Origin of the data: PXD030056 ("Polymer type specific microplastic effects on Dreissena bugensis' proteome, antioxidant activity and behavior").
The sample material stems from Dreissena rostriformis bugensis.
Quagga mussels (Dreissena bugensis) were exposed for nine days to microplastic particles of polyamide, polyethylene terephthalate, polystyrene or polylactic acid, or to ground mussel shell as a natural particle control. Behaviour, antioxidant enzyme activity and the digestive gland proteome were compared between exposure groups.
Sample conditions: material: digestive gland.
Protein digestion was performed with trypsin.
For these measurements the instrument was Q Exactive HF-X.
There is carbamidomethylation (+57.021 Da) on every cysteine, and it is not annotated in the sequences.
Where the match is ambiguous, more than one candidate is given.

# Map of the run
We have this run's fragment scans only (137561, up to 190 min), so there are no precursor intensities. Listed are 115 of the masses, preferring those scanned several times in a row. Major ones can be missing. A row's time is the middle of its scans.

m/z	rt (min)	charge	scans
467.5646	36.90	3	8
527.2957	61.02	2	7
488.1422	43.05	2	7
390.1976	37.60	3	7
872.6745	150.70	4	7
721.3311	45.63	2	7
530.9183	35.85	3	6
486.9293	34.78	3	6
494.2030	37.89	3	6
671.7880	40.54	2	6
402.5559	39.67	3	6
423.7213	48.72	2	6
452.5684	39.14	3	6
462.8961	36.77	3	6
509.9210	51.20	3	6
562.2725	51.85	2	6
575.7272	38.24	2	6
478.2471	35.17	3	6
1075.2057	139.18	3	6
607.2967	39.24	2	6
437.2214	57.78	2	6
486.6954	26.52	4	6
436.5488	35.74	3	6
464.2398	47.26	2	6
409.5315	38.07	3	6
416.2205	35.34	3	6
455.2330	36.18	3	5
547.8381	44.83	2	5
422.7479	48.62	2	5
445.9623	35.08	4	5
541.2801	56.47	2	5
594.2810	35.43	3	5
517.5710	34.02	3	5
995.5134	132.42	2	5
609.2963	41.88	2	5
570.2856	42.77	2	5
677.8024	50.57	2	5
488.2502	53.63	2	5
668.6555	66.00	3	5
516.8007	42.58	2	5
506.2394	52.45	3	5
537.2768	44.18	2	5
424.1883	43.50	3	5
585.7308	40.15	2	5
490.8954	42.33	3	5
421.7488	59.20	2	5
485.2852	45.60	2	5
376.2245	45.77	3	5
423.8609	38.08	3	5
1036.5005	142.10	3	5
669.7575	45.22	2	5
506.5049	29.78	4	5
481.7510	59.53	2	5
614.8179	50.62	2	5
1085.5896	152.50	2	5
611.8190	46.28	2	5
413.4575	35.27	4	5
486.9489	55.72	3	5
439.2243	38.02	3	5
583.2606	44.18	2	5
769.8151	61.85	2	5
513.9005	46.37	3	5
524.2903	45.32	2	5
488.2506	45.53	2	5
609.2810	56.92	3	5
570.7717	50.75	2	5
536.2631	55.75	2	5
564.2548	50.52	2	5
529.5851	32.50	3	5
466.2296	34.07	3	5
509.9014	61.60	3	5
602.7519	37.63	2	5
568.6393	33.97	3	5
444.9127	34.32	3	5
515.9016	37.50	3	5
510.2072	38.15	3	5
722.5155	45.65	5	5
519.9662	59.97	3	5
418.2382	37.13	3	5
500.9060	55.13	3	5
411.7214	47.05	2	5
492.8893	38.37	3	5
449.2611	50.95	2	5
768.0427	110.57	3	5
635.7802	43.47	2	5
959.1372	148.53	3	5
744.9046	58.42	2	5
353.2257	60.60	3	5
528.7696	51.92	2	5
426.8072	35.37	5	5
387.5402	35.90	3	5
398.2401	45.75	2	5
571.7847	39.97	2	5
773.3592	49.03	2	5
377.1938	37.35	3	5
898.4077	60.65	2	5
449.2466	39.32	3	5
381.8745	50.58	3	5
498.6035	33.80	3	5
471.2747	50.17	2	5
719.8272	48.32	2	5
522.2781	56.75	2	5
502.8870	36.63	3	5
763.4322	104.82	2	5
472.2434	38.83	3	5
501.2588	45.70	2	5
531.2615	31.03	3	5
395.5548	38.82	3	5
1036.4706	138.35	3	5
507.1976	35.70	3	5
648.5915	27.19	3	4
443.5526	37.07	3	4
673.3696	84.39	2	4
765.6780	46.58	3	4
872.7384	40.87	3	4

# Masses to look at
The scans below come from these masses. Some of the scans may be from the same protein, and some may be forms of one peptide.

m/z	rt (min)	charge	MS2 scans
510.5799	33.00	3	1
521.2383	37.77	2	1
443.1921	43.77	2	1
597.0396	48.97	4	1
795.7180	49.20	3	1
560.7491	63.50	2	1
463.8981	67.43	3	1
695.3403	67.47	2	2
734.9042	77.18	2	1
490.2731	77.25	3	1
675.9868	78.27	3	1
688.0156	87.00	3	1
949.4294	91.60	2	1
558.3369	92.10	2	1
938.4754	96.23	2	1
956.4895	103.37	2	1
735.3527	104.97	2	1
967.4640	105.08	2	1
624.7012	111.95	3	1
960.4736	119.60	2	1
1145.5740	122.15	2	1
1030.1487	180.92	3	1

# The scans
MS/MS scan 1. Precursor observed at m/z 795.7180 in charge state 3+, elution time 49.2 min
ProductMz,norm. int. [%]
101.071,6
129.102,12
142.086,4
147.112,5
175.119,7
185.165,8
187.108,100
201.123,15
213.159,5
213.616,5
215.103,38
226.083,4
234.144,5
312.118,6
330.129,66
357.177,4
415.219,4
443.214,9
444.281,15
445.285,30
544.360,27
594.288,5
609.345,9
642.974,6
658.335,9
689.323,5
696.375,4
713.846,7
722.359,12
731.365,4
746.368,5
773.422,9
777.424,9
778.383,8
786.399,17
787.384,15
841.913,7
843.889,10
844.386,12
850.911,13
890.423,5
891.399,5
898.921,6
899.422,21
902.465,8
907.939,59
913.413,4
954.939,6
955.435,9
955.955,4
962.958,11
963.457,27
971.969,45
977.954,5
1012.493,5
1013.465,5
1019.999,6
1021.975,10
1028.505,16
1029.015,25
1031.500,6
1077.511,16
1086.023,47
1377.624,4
What it could be:
#1 DVDLQNEQQRQEENDQLRK (prob. 0.99)
From: SH3 domain-containing protein (DPMN_194384, A0A9D3XYY4, Dreissena polymorpha)
Annotation:
101.071: Q immonium
129.102: y1-H2O+
147.112: y1+
187.108: a2+
215.103: b2+
312.118: b3-H2O+
330.129: b3+
357.177: internal DLQ
415.219: a4+
443.214: b4+
544.360: y4+
658.335: y10++
713.846: y11-NH3++
722.359: y11++
773.422: y6+
786.399: y12++
841.913: y13-H2O++
850.911: y13++
898.921: y14-H2O++
899.422: y14-NH3++
902.465: y7+
907.939: y14++
962.958: y15-H2O++
963.457: y15-NH3++
971.969: y15++
1019.999: y16-NH3++
1028.505: y16++
1029.015: y16++ M+1
1031.500: y8+
1077.511: y17-NH3++
1086.023: y17++

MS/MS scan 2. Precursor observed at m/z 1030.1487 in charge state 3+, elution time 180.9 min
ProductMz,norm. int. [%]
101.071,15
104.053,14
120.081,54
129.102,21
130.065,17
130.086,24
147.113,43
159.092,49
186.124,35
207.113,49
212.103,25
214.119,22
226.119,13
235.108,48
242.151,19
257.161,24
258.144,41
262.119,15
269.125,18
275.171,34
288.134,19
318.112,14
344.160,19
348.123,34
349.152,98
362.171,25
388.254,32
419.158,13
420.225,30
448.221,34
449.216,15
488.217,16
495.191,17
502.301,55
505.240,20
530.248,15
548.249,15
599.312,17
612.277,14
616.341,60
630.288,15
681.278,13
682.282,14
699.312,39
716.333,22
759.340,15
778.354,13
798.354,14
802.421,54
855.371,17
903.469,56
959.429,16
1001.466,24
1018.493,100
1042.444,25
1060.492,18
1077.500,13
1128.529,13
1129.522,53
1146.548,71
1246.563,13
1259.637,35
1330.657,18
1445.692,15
What it could be:
#1 SFNVGPNPYTWFTMDALQDTWNNLQK at M+1 (prob. 0.99)
From: SH3 domain-containing protein (DPMN_194384, A0A9D3XYY4, Dreissena polymorpha)
Annotation:
101.071: Q immonium
104.053: M immonium
120.081: F immonium
129.102: y1-H2O+
130.086: y1-NH3+
147.113: y1+
159.092: W immonium
186.124: internal NV-CO
207.113: a2+
212.103: internal PN
214.119: internal NV
235.108: b2+
242.151: internal LQ
257.161: y2-H2O+
258.144: y2-NH3+
262.119: internal FN
269.125: internal GPN
275.171: y2+
288.134: internal TW
318.112: internal MDA
344.160: internal PYT-H2O
348.123: internal TMD
349.152: b3+
362.171: internal PYT
388.254: y3+
419.158: internal TMDA
420.225: a4+
448.221: b4+
488.217: b5-NH3+
495.191: internal FTMD
502.301: y4+
505.240: b5+
548.249: internal PYTW
599.312: y5-NH3+
616.341: y5+
699.312: b7-NH3+
716.333: b7+
802.421: y6+
903.469: y7+
959.429: b9-NH3+
1001.466: y8-NH3+
1018.493: y8+
1077.500: b10+
1128.529: y9-H2O+
1129.522: y9-NH3+
1146.548: y9+
1246.563: b11-NH3+
1259.637: y10+
1445.692: y12+

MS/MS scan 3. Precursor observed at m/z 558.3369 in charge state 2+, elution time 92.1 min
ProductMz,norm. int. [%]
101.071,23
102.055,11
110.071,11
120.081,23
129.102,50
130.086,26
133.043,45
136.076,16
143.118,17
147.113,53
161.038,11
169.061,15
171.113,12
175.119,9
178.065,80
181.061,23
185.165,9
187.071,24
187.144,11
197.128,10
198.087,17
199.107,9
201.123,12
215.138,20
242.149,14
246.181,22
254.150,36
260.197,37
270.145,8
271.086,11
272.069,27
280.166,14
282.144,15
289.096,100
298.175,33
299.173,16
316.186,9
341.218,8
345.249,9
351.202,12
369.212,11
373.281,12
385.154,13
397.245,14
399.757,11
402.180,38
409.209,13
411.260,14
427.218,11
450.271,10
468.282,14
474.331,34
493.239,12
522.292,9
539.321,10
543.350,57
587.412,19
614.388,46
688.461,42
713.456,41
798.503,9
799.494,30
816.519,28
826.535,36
What it could be:
#1 EGIQTITILK (prob. 0.99)
From: SH3 domain-containing protein (DPMN_194384, A0A9D3XYY4, Dreissena polymorpha)
Annotation:
101.071: Q immonium
102.055: a1+
129.102: y1-H2O+
130.086: y1-NH3+
147.113: y1+
169.061: b2-H2O+
187.071: b2+
260.197: y2+
282.144: b3-H2O+
298.175: internal TIT-H2O
299.173: internal GIQ
316.186: internal TIT
373.281: y3+
399.757: y7-H2O++
474.331: y4+
587.412: y5+
688.461: y6+
798.503: y7-H2O+
799.494: y7-NH3+
816.519: y7+

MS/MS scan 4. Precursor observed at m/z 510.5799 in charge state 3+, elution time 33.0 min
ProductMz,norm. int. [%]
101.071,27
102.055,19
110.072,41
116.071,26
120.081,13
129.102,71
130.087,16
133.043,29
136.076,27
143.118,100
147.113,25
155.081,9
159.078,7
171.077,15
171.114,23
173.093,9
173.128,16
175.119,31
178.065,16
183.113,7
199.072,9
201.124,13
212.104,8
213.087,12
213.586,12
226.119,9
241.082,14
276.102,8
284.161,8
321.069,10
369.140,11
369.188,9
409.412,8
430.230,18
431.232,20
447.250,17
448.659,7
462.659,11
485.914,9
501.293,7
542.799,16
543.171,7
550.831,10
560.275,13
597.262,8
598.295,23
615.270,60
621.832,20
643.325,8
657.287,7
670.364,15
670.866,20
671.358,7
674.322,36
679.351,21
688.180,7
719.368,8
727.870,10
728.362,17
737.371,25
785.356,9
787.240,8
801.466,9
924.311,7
What it could be:
#1 ERDVDLQNEQQR (prob. 0.99)
From: SH3 domain-containing protein (DPMN_194384, A0A9D3XYY4, Dreissena polymorpha)
Annotation:
101.071: Q immonium
102.055: a1+
175.119: y1+
431.232: y3+
560.275: y4+
597.262: b5-H2O+
615.270: b5+
657.287: y5-NH3+
674.322: y5+
728.362: b6+
785.356: y6-NH3+

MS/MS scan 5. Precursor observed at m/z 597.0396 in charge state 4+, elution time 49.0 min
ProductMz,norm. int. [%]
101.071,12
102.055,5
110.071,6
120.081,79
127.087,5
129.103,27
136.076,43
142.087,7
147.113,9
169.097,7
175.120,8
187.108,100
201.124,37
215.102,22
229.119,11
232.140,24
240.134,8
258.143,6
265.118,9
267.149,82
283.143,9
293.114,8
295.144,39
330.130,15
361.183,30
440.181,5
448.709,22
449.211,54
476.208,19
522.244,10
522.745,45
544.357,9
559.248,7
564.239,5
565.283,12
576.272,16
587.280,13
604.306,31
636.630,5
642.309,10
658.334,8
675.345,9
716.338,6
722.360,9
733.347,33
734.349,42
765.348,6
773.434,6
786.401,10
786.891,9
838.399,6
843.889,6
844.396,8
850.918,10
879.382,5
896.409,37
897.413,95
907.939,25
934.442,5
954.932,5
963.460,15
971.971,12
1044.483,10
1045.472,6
Same neutral mass as scan 1, at another charge and at about the same time. Recurring here: scan 1's y4+, y6+, y10++, y11++, y12++, y13++, y14++ and y15++.
What it could be:
#1 DVDLQNEQQRQEENDQLRK (prob. 0.99)
From: SH3 domain-containing protein (DPMN_194384, A0A9D3XYY4, Dreissena polymorpha)
Annotation:
101.071: Q immonium
102.055: E immonium
129.103: y1-H2O+
147.113: y1+
187.108: a2+
215.102: b2+
330.130: b3+
544.357: y4+
658.334: y10++
722.360: y11++
773.434: y6+
786.401: y12++
850.918: y13++
907.939: y14++
963.460: y15-NH3++
971.971: y15++

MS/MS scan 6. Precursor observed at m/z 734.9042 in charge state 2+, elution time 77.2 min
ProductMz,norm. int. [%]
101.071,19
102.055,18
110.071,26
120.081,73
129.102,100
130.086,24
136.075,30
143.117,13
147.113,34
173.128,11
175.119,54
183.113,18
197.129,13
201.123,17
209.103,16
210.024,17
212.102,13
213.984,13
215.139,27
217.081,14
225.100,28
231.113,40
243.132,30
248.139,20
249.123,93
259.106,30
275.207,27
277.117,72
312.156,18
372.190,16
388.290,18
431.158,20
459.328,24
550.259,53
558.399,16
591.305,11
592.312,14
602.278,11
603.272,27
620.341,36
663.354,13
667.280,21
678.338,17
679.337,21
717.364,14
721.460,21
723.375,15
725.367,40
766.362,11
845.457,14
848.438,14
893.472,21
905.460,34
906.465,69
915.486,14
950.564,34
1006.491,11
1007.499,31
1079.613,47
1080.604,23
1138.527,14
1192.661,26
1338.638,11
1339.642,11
What it could be:
#1 EFIETQYVALKK (prob. 0.99)
From: NADH dehydrogenase [ubiquinone] 1 alpha subcomplex subunit 2 (DPMN_159578, A0A9D4EJY2, Dreissena polymorpha)
Annotation:
101.071: Q immonium
102.055: a1+
120.081: F immonium
129.102: y1-H2O+
130.086: y1-NH3+
136.075: Y immonium
147.113: y1+
249.123: a2+
259.106: b2-H2O+
275.207: y2+
277.117: b2+
372.190: b3-H2O+
388.290: y3+
459.328: y4+
558.399: y5+
602.278: b5-H2O+
721.460: y6+
950.564: y8+
1079.613: y9+

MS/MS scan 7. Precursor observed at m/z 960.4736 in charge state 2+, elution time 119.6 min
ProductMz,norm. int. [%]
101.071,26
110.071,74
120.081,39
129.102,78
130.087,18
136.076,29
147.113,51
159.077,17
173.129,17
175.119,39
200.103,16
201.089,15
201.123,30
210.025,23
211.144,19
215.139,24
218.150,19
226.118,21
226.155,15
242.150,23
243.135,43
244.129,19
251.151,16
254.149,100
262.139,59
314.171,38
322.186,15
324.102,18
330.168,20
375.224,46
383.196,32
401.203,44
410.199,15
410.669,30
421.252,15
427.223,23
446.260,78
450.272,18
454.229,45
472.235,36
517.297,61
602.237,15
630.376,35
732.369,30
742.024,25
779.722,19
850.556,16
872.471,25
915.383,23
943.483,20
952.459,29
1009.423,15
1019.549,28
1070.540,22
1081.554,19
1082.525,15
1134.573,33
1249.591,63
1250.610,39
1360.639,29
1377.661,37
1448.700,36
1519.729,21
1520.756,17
What it could be:
#1 ASLEAAQDDFNQLAALDK (prob. 0.99)
From: SH3 domain-containing protein (DPMN_194384, A0A9D3XYY4, Dreissena polymorpha)
Annotation:
101.071: Q immonium
120.081: F immonium
129.102: y1-H2O+
130.087: y1-NH3+
147.113: y1+
159.077: b2+
173.129: internal SL-CO
200.103: internal AQ
201.123: internal SL
215.139: internal LE-CO
242.150: internal QL
243.135: internal LE
244.129: y2-H2O+
254.149: b3-H2O+
262.139: y2+
314.171: internal LEA
375.224: y3+
383.196: b4-H2O+
401.203: b4+
446.260: y4+
454.229: b5-H2O+
472.235: b5+
517.297: y5+
630.376: y6+
872.471: y8+
1019.549: y9+
1134.573: y10+
1249.591: y11+
1360.639: y12-NH3+
1377.661: y12+
1448.700: y13+
1519.729: y14+

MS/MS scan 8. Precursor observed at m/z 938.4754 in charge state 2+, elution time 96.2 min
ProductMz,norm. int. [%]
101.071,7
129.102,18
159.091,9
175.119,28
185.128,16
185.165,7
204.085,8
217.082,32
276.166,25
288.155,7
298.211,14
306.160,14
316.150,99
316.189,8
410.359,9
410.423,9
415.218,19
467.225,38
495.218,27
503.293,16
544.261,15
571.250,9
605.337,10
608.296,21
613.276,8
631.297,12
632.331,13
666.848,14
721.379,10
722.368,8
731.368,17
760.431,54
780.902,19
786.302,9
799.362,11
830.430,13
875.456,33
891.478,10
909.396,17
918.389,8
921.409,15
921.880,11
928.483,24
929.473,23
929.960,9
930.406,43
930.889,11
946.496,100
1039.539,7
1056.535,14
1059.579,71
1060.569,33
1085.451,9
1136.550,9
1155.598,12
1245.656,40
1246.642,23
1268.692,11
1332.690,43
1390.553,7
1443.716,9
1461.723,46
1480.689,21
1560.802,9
What it could be:
#1 TDVVESWIADKETQVR (prob. 0.99)
From: SH3 domain-containing protein (DPMN_194384, A0A9D3XYY4, Dreissena polymorpha)
Annotation:
101.071: Q immonium
159.091: W immonium
175.119: y1+
185.128: internal IA
217.082: b2+
288.155: a3+
316.150: b3+
415.218: b4+
503.293: y4+
544.261: b5+
613.276: b6-H2O+
631.297: b6+
632.331: y5+
666.848: y11++
722.368: y12-H2O++
731.368: y12++
760.431: y6+
780.902: y13++
799.362: b7-H2O+
830.430: y14++
875.456: y7+
928.483: y8-H2O+
929.473: precursor-H2O++
929.960: precursor-NH3++
946.496: y8+
1059.579: y9+
1245.656: y10+
1332.690: y11+
1443.716: y12-H2O+
1461.723: y12+
1560.802: y13+

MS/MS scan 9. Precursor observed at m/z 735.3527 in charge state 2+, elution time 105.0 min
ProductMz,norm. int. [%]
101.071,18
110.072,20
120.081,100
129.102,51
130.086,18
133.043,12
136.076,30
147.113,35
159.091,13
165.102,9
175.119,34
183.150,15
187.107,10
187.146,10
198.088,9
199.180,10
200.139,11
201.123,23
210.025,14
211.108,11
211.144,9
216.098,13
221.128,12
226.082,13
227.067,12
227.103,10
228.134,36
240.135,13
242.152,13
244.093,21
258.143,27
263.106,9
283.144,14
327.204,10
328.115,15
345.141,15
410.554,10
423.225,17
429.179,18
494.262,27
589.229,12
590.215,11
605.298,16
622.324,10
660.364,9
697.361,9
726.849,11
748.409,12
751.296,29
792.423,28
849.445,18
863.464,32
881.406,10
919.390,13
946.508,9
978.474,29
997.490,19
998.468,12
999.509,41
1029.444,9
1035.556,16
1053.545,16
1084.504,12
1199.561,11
What it could be:
#1 QDTFDAGLQAFEK (prob. 0.99)
From: SH3 domain-containing protein (DPMN_194384, A0A9D3XYY4, Dreissena polymorpha)
Annotation:
101.071: a1+
120.081: F immonium
129.102: y1-H2O+
130.086: y1-NH3+
147.113: y1+
216.098: a2+
226.082: b2-H2O+
227.067: b2-NH3+
242.152: internal LQ
244.093: b2+
258.143: y2-H2O+
328.115: b3-NH3+
345.141: b3+
423.225: y3+
494.262: y4+
589.229: b5-H2O+
590.215: b5-NH3+
605.298: y5-NH3+
622.324: y5+
792.423: y7+
863.464: y8+

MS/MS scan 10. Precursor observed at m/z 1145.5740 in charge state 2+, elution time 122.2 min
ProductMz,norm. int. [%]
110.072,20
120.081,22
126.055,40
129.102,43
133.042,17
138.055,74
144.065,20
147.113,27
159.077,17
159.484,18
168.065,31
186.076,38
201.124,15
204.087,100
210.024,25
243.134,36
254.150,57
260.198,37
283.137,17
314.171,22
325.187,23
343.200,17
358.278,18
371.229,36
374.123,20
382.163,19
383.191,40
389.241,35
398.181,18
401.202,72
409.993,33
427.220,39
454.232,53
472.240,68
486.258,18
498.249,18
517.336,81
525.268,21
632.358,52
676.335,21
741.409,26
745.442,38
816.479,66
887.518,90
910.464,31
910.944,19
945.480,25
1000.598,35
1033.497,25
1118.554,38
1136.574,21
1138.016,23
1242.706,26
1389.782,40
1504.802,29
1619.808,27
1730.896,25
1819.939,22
Compared with scan 7, this peptide measures about 370.20 Da heavier. Recurring here: scan 7's b2+, b4+, b5+ and y1+. Moved by the same mass: that scan's y3+ to 745.442 (y6+ here), y4+ to 816.479 (y7+ here), y5+ to 887.518 (y8+ here), y6+ to 1000.598 (y9+ here), y10+ to 1504.802 (y13+ here).
What it could be:
#1 ASLEAAQDDFNQLAALDKEIK (prob. 0.90)
From: SH3 domain-containing protein (DPMN_194384, A0A9D3XYY4, Dreissena polymorpha)
Annotation:
120.081: F immonium
129.102: y1-H2O+
147.113: y1+
159.077: b2+
201.124: internal SL
243.134: internal LE
254.150: b3-H2O+
260.198: y2+
314.171: internal LEA
371.229: y3-H2O+
383.191: b4-H2O+
389.241: y3+
401.202: b4+
454.232: b5-H2O+
472.240: b5+
486.258: internal LDKE
517.336: y4+
525.268: b6-H2O+
632.358: y5+
745.442: y6+
816.479: y7+
887.518: y8+
945.480: y17++
1000.598: y9+
1136.574: precursor-H2O++
1242.706: y11+
1389.782: y12+
1504.802: y13+
1619.808: y14+

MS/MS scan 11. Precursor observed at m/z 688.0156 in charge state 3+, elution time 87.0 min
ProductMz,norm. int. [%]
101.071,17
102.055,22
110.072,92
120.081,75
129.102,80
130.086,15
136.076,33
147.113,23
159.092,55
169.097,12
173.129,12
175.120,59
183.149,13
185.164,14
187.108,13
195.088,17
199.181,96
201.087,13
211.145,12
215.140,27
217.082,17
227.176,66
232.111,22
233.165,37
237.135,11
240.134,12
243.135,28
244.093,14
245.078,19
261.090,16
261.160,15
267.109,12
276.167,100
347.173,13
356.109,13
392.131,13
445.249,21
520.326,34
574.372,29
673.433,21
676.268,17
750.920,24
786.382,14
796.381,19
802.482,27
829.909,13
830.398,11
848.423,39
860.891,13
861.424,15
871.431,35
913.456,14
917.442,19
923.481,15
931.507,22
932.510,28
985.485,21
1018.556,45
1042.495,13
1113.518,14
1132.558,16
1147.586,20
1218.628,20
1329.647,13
What it could be:
#1 KQFAQAANAFHGWLTDTR (prob. 0.90)
From: SH3 domain-containing protein (DPMN_194384, A0A9D3XYY4, Dreissena polymorpha)
Annotation:
101.071: Q immonium
110.072: H immonium
120.081: b2-H2O++
159.092: W immonium
175.120: y1+
240.134: b2-NH3+
276.167: y2+
347.173: internal QFA
829.909: y15++
848.423: y7+
913.456: b9-NH3+
985.485: y8+
1132.558: y9+

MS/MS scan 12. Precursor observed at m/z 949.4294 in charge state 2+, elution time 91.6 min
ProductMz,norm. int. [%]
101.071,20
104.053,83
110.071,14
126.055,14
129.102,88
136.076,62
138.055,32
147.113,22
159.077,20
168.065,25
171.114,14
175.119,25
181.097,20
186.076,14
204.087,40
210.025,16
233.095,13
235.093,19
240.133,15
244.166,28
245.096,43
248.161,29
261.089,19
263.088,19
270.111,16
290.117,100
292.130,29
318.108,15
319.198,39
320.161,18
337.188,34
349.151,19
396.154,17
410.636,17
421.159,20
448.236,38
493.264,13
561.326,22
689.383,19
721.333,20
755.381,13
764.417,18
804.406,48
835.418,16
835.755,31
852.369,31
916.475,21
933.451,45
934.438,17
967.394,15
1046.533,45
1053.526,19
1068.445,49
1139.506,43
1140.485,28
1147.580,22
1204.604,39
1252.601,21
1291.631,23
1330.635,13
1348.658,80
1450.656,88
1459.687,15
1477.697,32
What it could be:
#1 SAMMEGSGTLEDQLEATK (prob. 0.99)
From: SH3 domain-containing protein (DPMN_194384, A0A9D3XYY4, Dreissena polymorpha)
Annotation:
101.071: Q immonium
104.053: M immonium
129.102: y1-H2O+
147.113: y1+
159.077: b2+
248.161: y2+
290.117: b3+
319.198: y3+
421.159: b4+
448.236: y4+
561.326: y5+
689.383: y6+
804.406: y7+
933.451: y8+
1046.533: y9+
1147.580: y10+
1204.604: y11+
1291.631: y12+
1330.635: y13-H2O+
1348.658: y13+
1459.687: y14-H2O+
1477.697: y14+

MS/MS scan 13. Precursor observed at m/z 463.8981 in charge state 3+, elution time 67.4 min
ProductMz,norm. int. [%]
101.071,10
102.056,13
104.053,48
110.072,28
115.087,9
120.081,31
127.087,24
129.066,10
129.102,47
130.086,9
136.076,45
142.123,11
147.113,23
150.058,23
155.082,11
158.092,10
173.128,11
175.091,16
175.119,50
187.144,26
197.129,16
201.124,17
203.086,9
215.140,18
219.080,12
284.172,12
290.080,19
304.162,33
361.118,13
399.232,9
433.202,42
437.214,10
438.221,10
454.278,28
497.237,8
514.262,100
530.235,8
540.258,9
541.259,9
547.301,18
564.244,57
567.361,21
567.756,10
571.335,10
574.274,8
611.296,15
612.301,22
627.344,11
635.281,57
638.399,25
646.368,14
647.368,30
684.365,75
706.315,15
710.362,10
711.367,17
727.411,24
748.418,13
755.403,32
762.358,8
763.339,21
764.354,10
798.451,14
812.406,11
What it could be:
#1 RIEDLGAAMEER (prob. 0.99)
From: SH3 domain-containing protein (DPMN_194384, A0A9D3XYY4, Dreissena polymorpha)
Annotation:
101.071: internal GA-CO
102.056: E immonium
104.053: M immonium
127.087: b2-NH3++
129.066: internal GA
158.092: y1-NH3+
175.091: internal AM-CO
175.119: y1+
203.086: internal AM
304.162: y2+
399.232: b3+
433.202: y3+
497.237: b4-NH3+
514.262: b4+
564.244: y4+
627.344: b5+
635.281: y5+
684.365: b6+
706.315: y6+
727.411: a7+
755.403: b7+
763.339: y7+

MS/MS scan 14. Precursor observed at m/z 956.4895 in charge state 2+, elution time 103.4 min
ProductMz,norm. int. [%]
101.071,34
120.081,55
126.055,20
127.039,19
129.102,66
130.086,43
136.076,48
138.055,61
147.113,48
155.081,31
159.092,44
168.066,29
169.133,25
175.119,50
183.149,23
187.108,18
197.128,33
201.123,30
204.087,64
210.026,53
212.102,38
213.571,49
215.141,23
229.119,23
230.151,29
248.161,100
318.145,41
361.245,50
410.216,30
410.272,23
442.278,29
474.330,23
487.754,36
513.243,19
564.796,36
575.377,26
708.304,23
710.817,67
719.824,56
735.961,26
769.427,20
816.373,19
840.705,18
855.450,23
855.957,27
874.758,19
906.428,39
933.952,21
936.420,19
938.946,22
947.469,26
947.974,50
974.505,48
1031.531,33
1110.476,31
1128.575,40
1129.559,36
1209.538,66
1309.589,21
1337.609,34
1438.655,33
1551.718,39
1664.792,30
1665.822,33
What it could be:
#1 SDEYGRDLSSVQTLLTK (prob. 0.99)
From: SH3 domain-containing protein (DPMN_194384, A0A9D3XYY4, Dreissena polymorpha)
Annotation:
101.071: Q immonium
129.102: y1-H2O+
130.086: y1-NH3+
136.076: Y immonium
147.113: y1+
230.151: y2-H2O+
248.161: y2+
361.245: y3+
474.330: y4+
575.377: y5+
708.304: b6+
710.817: b13-H2O++
719.824: b13++
855.450: y15++
855.957: y15++ M+1
936.420: b8+
947.469: precursor-H2O++
947.974: precursor-NH3++
1110.476: b10+
1209.538: b11+
1337.609: b12+
1438.655: b13+
1551.718: b14+
1664.792: b15+

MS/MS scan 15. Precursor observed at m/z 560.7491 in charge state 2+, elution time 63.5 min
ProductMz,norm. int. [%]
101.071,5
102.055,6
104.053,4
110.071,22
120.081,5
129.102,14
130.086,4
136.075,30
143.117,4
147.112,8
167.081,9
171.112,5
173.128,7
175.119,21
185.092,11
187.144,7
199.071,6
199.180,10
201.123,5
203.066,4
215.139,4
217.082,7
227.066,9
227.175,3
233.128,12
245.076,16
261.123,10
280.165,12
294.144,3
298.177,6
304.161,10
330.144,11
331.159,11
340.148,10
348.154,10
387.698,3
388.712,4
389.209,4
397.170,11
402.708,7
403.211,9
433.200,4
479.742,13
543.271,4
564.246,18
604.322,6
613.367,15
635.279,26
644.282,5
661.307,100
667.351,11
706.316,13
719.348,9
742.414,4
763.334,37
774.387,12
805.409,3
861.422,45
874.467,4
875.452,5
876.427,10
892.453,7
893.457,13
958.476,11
Relative to scan 13, the neutral mass is about 269.19 Da lighter. Recurring here: scan 13's y1+, y2+, y3+, y4+, y5+, y6+ and y7+. Moved by the same mass: that scan's b4+ to 245.076 (b2+ here).
What it could be:
#1 EDLGAAMEER (prob. 0.99)
From: SH3 domain-containing protein (DPMN_194384, A0A9D3XYY4, Dreissena polymorpha)
Annotation:
102.055: a1+
104.053: M immonium
175.119: y1+
217.082: a2+
227.066: b2-H2O+
245.076: b2+
304.161: y2+
340.148: b3-H2O+
397.170: b4-H2O+
433.200: y3+
564.246: y4+
635.279: y5+
706.316: y6+
763.334: y7+
876.427: y8+

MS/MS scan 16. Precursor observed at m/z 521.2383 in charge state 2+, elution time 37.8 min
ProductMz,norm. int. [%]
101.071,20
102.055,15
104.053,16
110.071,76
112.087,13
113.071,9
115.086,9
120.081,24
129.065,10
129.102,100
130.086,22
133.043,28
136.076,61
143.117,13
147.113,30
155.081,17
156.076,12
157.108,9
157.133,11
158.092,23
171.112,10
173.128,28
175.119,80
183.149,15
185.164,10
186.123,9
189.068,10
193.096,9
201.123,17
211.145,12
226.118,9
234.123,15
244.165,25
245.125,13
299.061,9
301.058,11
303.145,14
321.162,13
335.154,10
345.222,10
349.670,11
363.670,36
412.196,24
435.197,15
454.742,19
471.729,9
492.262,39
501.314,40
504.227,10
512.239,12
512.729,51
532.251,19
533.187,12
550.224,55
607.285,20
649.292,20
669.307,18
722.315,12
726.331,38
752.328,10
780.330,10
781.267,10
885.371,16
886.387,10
What it could be:
#1 RYDDVMSR (prob. 0.90)
From: SH3 domain-containing protein (DPMN_194384, A0A9D3XYY4, Dreissena polymorpha)
Annotation:
104.053: M immonium
112.087: R-NH3 immonium
136.076: Y immonium
157.108: y1-H2O+
158.092: y1-NH3+
175.119: y1+
245.125: y2-NH3+
303.145: b2-NH3+
435.197: b3+
492.262: y4+
512.239: precursor-H2O++
512.729: precursor-NH3++
550.224: b4+
607.285: y5+
649.292: b5+
722.315: y6+
780.330: b6+
885.371: y7+

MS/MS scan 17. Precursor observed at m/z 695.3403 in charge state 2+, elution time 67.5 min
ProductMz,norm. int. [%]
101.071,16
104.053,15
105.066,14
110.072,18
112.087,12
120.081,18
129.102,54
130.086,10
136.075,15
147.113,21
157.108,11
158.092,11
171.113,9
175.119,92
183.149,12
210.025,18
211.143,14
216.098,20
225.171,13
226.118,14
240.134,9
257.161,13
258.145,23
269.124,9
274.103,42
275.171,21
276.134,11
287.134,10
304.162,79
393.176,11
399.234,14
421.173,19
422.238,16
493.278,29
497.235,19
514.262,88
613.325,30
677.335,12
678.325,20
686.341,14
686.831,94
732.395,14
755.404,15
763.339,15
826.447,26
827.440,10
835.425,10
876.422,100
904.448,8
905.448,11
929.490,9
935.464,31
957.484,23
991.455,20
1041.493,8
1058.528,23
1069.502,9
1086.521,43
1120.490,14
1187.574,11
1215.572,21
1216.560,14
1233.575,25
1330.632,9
Same neutral mass as scan 13, at another charge and at about the same time. Shared peaks include that scan's b3+, b4+, b7+, y1+, y2+ and y7+.
What it could be:
#1 RIEDLGAAMEER (prob. 0.99)
From: SH3 domain-containing protein (DPMN_194384, A0A9D3XYY4, Dreissena polymorpha)
Annotation:
104.053: M immonium
112.087: R-NH3 immonium
157.108: y1-H2O+
158.092: y1-NH3+
171.113: internal LG
175.119: y1+
287.134: y2-NH3+
304.162: y2+
399.234: b3+
497.235: b4-NH3+
514.262: b4+
686.341: precursor-H2O++
686.831: precursor-NH3++
755.404: b7+
763.339: y7+
826.447: b8+
876.422: y8+
929.490: a9+
957.484: b9+
991.455: y9+
1058.528: a10+
1069.502: b10-NH3+
1086.521: b10+
1120.490: y10+
1187.574: a11+
1215.572: b11+
1216.560: y11-NH3+
1233.575: y11+

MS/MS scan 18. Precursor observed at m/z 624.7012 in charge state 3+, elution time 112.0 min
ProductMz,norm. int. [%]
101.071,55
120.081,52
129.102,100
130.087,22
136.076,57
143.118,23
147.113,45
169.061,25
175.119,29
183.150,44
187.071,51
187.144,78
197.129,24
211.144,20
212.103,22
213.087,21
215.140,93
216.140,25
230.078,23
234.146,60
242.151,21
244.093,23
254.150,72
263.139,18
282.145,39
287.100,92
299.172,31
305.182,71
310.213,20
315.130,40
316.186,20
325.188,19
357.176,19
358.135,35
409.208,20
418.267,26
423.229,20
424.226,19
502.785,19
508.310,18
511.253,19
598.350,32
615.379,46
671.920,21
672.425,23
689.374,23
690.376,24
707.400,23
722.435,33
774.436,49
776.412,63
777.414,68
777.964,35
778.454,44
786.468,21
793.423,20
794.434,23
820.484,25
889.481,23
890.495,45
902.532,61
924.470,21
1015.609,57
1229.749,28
What it could be:
#1 EGIQTITILKDQLIASK at M+1 (prob. 0.99)
From: SH3 domain-containing protein (DPMN_194384, A0A9D3XYY4, Dreissena polymorpha)
Annotation:
101.071: Q immonium
129.102: y1-H2O+
130.087: y1-NH3+
147.113: y1+
169.061: b2-H2O+
187.071: b2+
234.146: y2+
282.145: b3-H2O+
299.172: internal GIQ
305.182: y3+
316.186: internal TIT
357.176: internal DQL
418.267: y4+
508.310: y9++
511.253: b5-H2O+
615.379: y11++
671.920: y12++
672.425: y12++ M+1
722.435: y13++
774.436: y7+
777.964: y14-NH3++
786.468: y14++
902.532: y8+
1015.609: y9+
1229.749: y11+

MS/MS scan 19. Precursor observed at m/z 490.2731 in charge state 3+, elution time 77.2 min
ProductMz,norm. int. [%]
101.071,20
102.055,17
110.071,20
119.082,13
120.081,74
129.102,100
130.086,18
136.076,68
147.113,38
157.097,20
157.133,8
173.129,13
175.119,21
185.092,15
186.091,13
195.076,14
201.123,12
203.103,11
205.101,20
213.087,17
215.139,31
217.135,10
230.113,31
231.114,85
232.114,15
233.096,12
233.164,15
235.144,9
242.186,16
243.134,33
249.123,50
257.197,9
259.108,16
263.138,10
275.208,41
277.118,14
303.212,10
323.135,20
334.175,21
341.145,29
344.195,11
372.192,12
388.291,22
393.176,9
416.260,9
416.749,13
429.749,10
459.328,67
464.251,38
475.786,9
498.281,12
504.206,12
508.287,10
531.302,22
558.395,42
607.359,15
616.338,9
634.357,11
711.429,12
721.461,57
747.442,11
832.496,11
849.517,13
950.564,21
Same neutral mass as scan 6, at another charge and at about the same time. The peaks in common include that scan's b2+, y1+, y2+, y3+, y4+, y5+, y6+ and y8+.
What it could be:
#1 EFIETQYVALKK (prob. 0.99)
From: NADH dehydrogenase [ubiquinone] 1 alpha subcomplex subunit 2 (DPMN_159578, A0A9D4EJY2, Dreissena polymorpha)
Annotation:
101.071: Q immonium
102.055: a1+
120.081: F immonium
129.102: y1-H2O+
130.086: y1-NH3+
136.076: Y immonium
147.113: y1+
215.139: internal IE-CO
230.113: internal TQ
235.144: internal YV-CO
242.186: internal LK
243.134: internal IE
249.123: a2+
257.197: y2-H2O+
259.108: b2-H2O+
263.138: internal YV
275.208: y2+
277.118: b2+
334.175: internal YVA
372.192: b3-H2O+
388.291: y3+
393.176: internal TQY
416.749: y7-NH3++
459.328: y4+
475.786: y8++
531.302: y9-H2O++
558.395: y5+
721.461: y6+
832.496: y7-NH3+
849.517: y7+
950.564: y8+

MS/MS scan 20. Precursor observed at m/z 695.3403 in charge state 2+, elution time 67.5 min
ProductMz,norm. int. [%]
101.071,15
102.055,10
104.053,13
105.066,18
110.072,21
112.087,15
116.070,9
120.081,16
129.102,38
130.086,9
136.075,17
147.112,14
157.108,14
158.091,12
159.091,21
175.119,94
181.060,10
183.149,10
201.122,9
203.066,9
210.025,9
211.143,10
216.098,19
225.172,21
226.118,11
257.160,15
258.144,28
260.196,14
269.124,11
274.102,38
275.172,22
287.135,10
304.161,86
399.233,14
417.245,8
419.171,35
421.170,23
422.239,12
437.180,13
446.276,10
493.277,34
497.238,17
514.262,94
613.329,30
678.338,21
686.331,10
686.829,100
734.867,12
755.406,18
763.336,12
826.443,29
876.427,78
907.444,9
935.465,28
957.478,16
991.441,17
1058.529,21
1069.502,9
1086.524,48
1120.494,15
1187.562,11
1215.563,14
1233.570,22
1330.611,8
The same precursor as scan 17 and at about the same time. Shared peaks include that scan's b11+, y1+, y2+, y7+, y8+, y9+, y10+ and y11+.
What it could be:
#1 RIEDLGAAMEER (prob. 0.99)
From: SH3 domain-containing protein (DPMN_194384, A0A9D3XYY4, Dreissena polymorpha)
Annotation:
102.055: E immonium
104.053: M immonium
112.087: R-NH3 immonium
157.108: y1-H2O+
158.091: y1-NH3+
175.119: y1+
287.135: y2-NH3+
304.161: y2+
399.233: b3+
497.238: b4-NH3+
514.262: b4+
686.331: precursor-H2O++
686.829: precursor-NH3++
755.406: b7+
763.336: y7+
826.443: b8+
876.427: y8+
957.478: b9+
991.441: y9+
1058.529: a10+
1069.502: b10-NH3+
1086.524: b10+
1120.494: y10+
1215.563: b11+
1233.570: y11+

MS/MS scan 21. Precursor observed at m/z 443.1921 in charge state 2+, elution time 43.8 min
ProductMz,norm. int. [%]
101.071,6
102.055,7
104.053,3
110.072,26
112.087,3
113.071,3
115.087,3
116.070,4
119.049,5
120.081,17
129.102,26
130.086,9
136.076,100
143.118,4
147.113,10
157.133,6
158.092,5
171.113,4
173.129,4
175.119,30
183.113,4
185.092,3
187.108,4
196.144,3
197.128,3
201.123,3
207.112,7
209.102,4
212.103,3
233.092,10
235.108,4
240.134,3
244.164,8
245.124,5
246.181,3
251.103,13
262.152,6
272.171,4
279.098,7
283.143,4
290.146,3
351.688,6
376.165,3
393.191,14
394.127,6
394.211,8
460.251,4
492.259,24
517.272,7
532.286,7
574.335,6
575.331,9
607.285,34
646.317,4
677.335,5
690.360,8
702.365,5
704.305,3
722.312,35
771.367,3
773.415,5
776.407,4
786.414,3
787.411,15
Against scan 16, the neutral mass is about 156.09 Da lighter. Shared peaks include scan 16's y1+, y4+, y5+ and y6+. Shifted by that mass: that scan's b3+ to 279.098 (b2+ here), b4+ to 394.127 (b3+ here).
What it could be:
#1 YDDVMSR (prob. 0.99)
From: SH3 domain-containing protein (DPMN_194384, A0A9D3XYY4, Dreissena polymorpha)
Annotation:
104.053: M immonium
112.087: R-NH3 immonium
136.076: Y immonium
158.092: y1-NH3+
175.119: y1+
245.124: y2-NH3+
251.103: a2+
262.152: y2+
279.098: b2+
376.165: y3-NH3+
393.191: y3+
394.127: b3+
492.259: y4+
607.285: y5+
704.305: y6-H2O+
722.312: y6+

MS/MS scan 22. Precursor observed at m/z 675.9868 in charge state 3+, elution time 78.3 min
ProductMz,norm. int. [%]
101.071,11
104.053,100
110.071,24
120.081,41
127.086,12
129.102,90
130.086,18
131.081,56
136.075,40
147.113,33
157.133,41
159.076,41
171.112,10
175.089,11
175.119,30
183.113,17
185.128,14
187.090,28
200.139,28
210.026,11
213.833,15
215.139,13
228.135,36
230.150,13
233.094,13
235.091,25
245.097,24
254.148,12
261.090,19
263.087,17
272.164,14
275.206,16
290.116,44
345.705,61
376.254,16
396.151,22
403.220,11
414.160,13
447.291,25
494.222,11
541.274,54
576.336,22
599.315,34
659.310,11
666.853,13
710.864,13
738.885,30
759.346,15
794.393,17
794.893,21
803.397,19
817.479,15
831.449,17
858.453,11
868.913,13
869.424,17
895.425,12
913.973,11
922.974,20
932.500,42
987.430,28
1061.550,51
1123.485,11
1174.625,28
Against scan 12, this peptide measures about 128.09 Da heavier. Recurring here: that scan's b2+, b3+ and y1+. Moved by the same mass: that scan's y2+ to 376.254 (y3+ here), y3+ to 447.291 (y4+ here), y4+ to 576.336 (y5+ here), y6+ to 817.479 (y7+ here), y7+ to 932.500 (y8+ here).
What it could be:
#1 SAMMEGSGTLEDQLEATKK (prob. 0.99)
From: SH3 domain-containing protein (DPMN_194384, A0A9D3XYY4, Dreissena polymorpha)
Annotation:
101.071: Q immonium
104.053: M immonium
129.102: y1-H2O+
130.086: y1-NH3+
131.081: a2+
147.113: y1+
159.076: b2+
275.206: y2+
290.116: b3+
376.254: y3+
447.291: y4+
576.336: y5+
666.853: y12++
738.885: y14++
794.393: y15-H2O++
794.893: y15-NH3++
803.397: y15++
817.479: y7+
868.913: y16++
932.500: y8+
1061.550: y9+
1174.625: y10+

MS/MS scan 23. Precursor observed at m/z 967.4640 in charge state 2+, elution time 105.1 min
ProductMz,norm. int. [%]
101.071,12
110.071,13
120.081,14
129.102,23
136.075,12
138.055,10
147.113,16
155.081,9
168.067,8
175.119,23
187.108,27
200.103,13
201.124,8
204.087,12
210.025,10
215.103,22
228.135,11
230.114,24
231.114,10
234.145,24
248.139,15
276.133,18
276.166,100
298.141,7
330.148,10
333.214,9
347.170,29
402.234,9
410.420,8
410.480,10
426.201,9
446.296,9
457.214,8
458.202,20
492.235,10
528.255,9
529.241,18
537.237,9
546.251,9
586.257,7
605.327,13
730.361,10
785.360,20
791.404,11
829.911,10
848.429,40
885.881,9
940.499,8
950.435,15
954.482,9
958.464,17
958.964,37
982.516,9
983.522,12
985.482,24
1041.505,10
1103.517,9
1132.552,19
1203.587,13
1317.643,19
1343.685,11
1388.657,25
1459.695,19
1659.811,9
Relative to scan 11, this peptide measures about 128.11 Da lighter. Shared peaks include that scan's y1+, y2+, y7+, y8+, y9+ and y15++.
What it could be:
#1 QFAQAANAFHGWLTDTR (prob. 0.99)
From: SH3 domain-containing protein (DPMN_194384, A0A9D3XYY4, Dreissena polymorpha)
Annotation:
101.071: a1+
110.071: H immonium
120.081: F immonium
175.119: y1+
200.103: internal AQ
248.139: a2+
276.133: b2+
276.166: y2+
330.148: b3-NH3+
347.170: b3+
457.214: b4-H2O+
458.202: b4-NH3+
492.235: y4+
528.255: b5-H2O+
529.241: b5-NH3+
605.327: y5+
730.361: y13++
785.360: b8-NH3+
791.404: y6+
829.911: y15++
848.429: y7+
958.464: precursor-H2O++
958.964: precursor-NH3++
985.482: y8+
1132.552: y9+
1203.587: y10+
1317.643: y11+
1388.657: y12+
1459.695: y13+

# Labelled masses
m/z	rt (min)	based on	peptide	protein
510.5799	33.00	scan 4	ERDVDLQNEQQR	SH3 domain-containing protein (A0A9D3XYY4)
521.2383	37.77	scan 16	RYDDVMSR	SH3 domain-containing protein (A0A9D3XYY4)
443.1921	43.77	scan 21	YDDVMSR	SH3 domain-containing protein (A0A9D3XYY4)
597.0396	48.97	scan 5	DVDLQNEQQRQEENDQLRK	SH3 domain-containing protein (A0A9D3XYY4)
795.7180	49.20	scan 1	DVDLQNEQQRQEENDQLRK	SH3 domain-containing protein (A0A9D3XYY4)
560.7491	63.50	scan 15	EDLGAAMEER	SH3 domain-containing protein (A0A9D3XYY4)
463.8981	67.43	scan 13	RIEDLGAAMEER	SH3 domain-containing protein (A0A9D3XYY4)
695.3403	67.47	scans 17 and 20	RIEDLGAAMEER	SH3 domain-containing protein (A0A9D3XYY4)
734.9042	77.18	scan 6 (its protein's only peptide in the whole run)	EFIETQYVALKK	NADH dehydrogenase [ubiquinone] 1 alpha subcomplex subunit 2 (A0A9D4EJY2) (rests on one peptide)
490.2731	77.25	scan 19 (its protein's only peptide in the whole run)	EFIETQYVALKK	NADH dehydrogenase [ubiquinone] 1 alpha subcomplex subunit 2 (A0A9D4EJY2) (rests on one peptide)
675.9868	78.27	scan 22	SAMMEGSGTLEDQLEATKK	SH3 domain-containing protein (A0A9D3XYY4)
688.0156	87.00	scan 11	KQFAQAANAFHGWLTDTR	SH3 domain-containing protein (A0A9D3XYY4)
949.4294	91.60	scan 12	SAMMEGSGTLEDQLEATK	SH3 domain-containing protein (A0A9D3XYY4)
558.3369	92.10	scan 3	EGIQTITILK	SH3 domain-containing protein (A0A9D3XYY4)
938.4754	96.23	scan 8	TDVVESWIADKETQVR	SH3 domain-containing protein (A0A9D3XYY4)
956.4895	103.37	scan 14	SDEYGRDLSSVQTLLTK	SH3 domain-containing protein (A0A9D3XYY4)
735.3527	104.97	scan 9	QDTFDAGLQAFEK	SH3 domain-containing protein (A0A9D3XYY4)
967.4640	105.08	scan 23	QFAQAANAFHGWLTDTR	SH3 domain-containing protein (A0A9D3XYY4)
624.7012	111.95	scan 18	EGIQTITILKDQLIASK at M+1	SH3 domain-containing protein (A0A9D3XYY4)
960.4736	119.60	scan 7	ASLEAAQDDFNQLAALDK	SH3 domain-containing protein (A0A9D3XYY4)
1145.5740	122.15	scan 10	ASLEAAQDDFNQLAALDKEIK	SH3 domain-containing protein (A0A9D3XYY4)
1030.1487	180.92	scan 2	SFNVGPNPYTWFTMDALQDTWNNLQK at M+1	SH3 domain-containing protein (A0A9D3XYY4)

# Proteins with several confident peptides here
- Scans 1, 2, 3, 4, 5, 7, 8, 9, 10, 11, 12, 13, 14, 15, 16, 17, 18, 20, 21, 22 and 23: 18 peptides of SH3 domain-containing protein (DPMN_194384, A0A9D3XYY4, Dreissena polymorpha). These scans cover residues 1636-1698, 1708-1715, 1789-1835, 1839-1895 and 1909-1920 of its 1925 residues.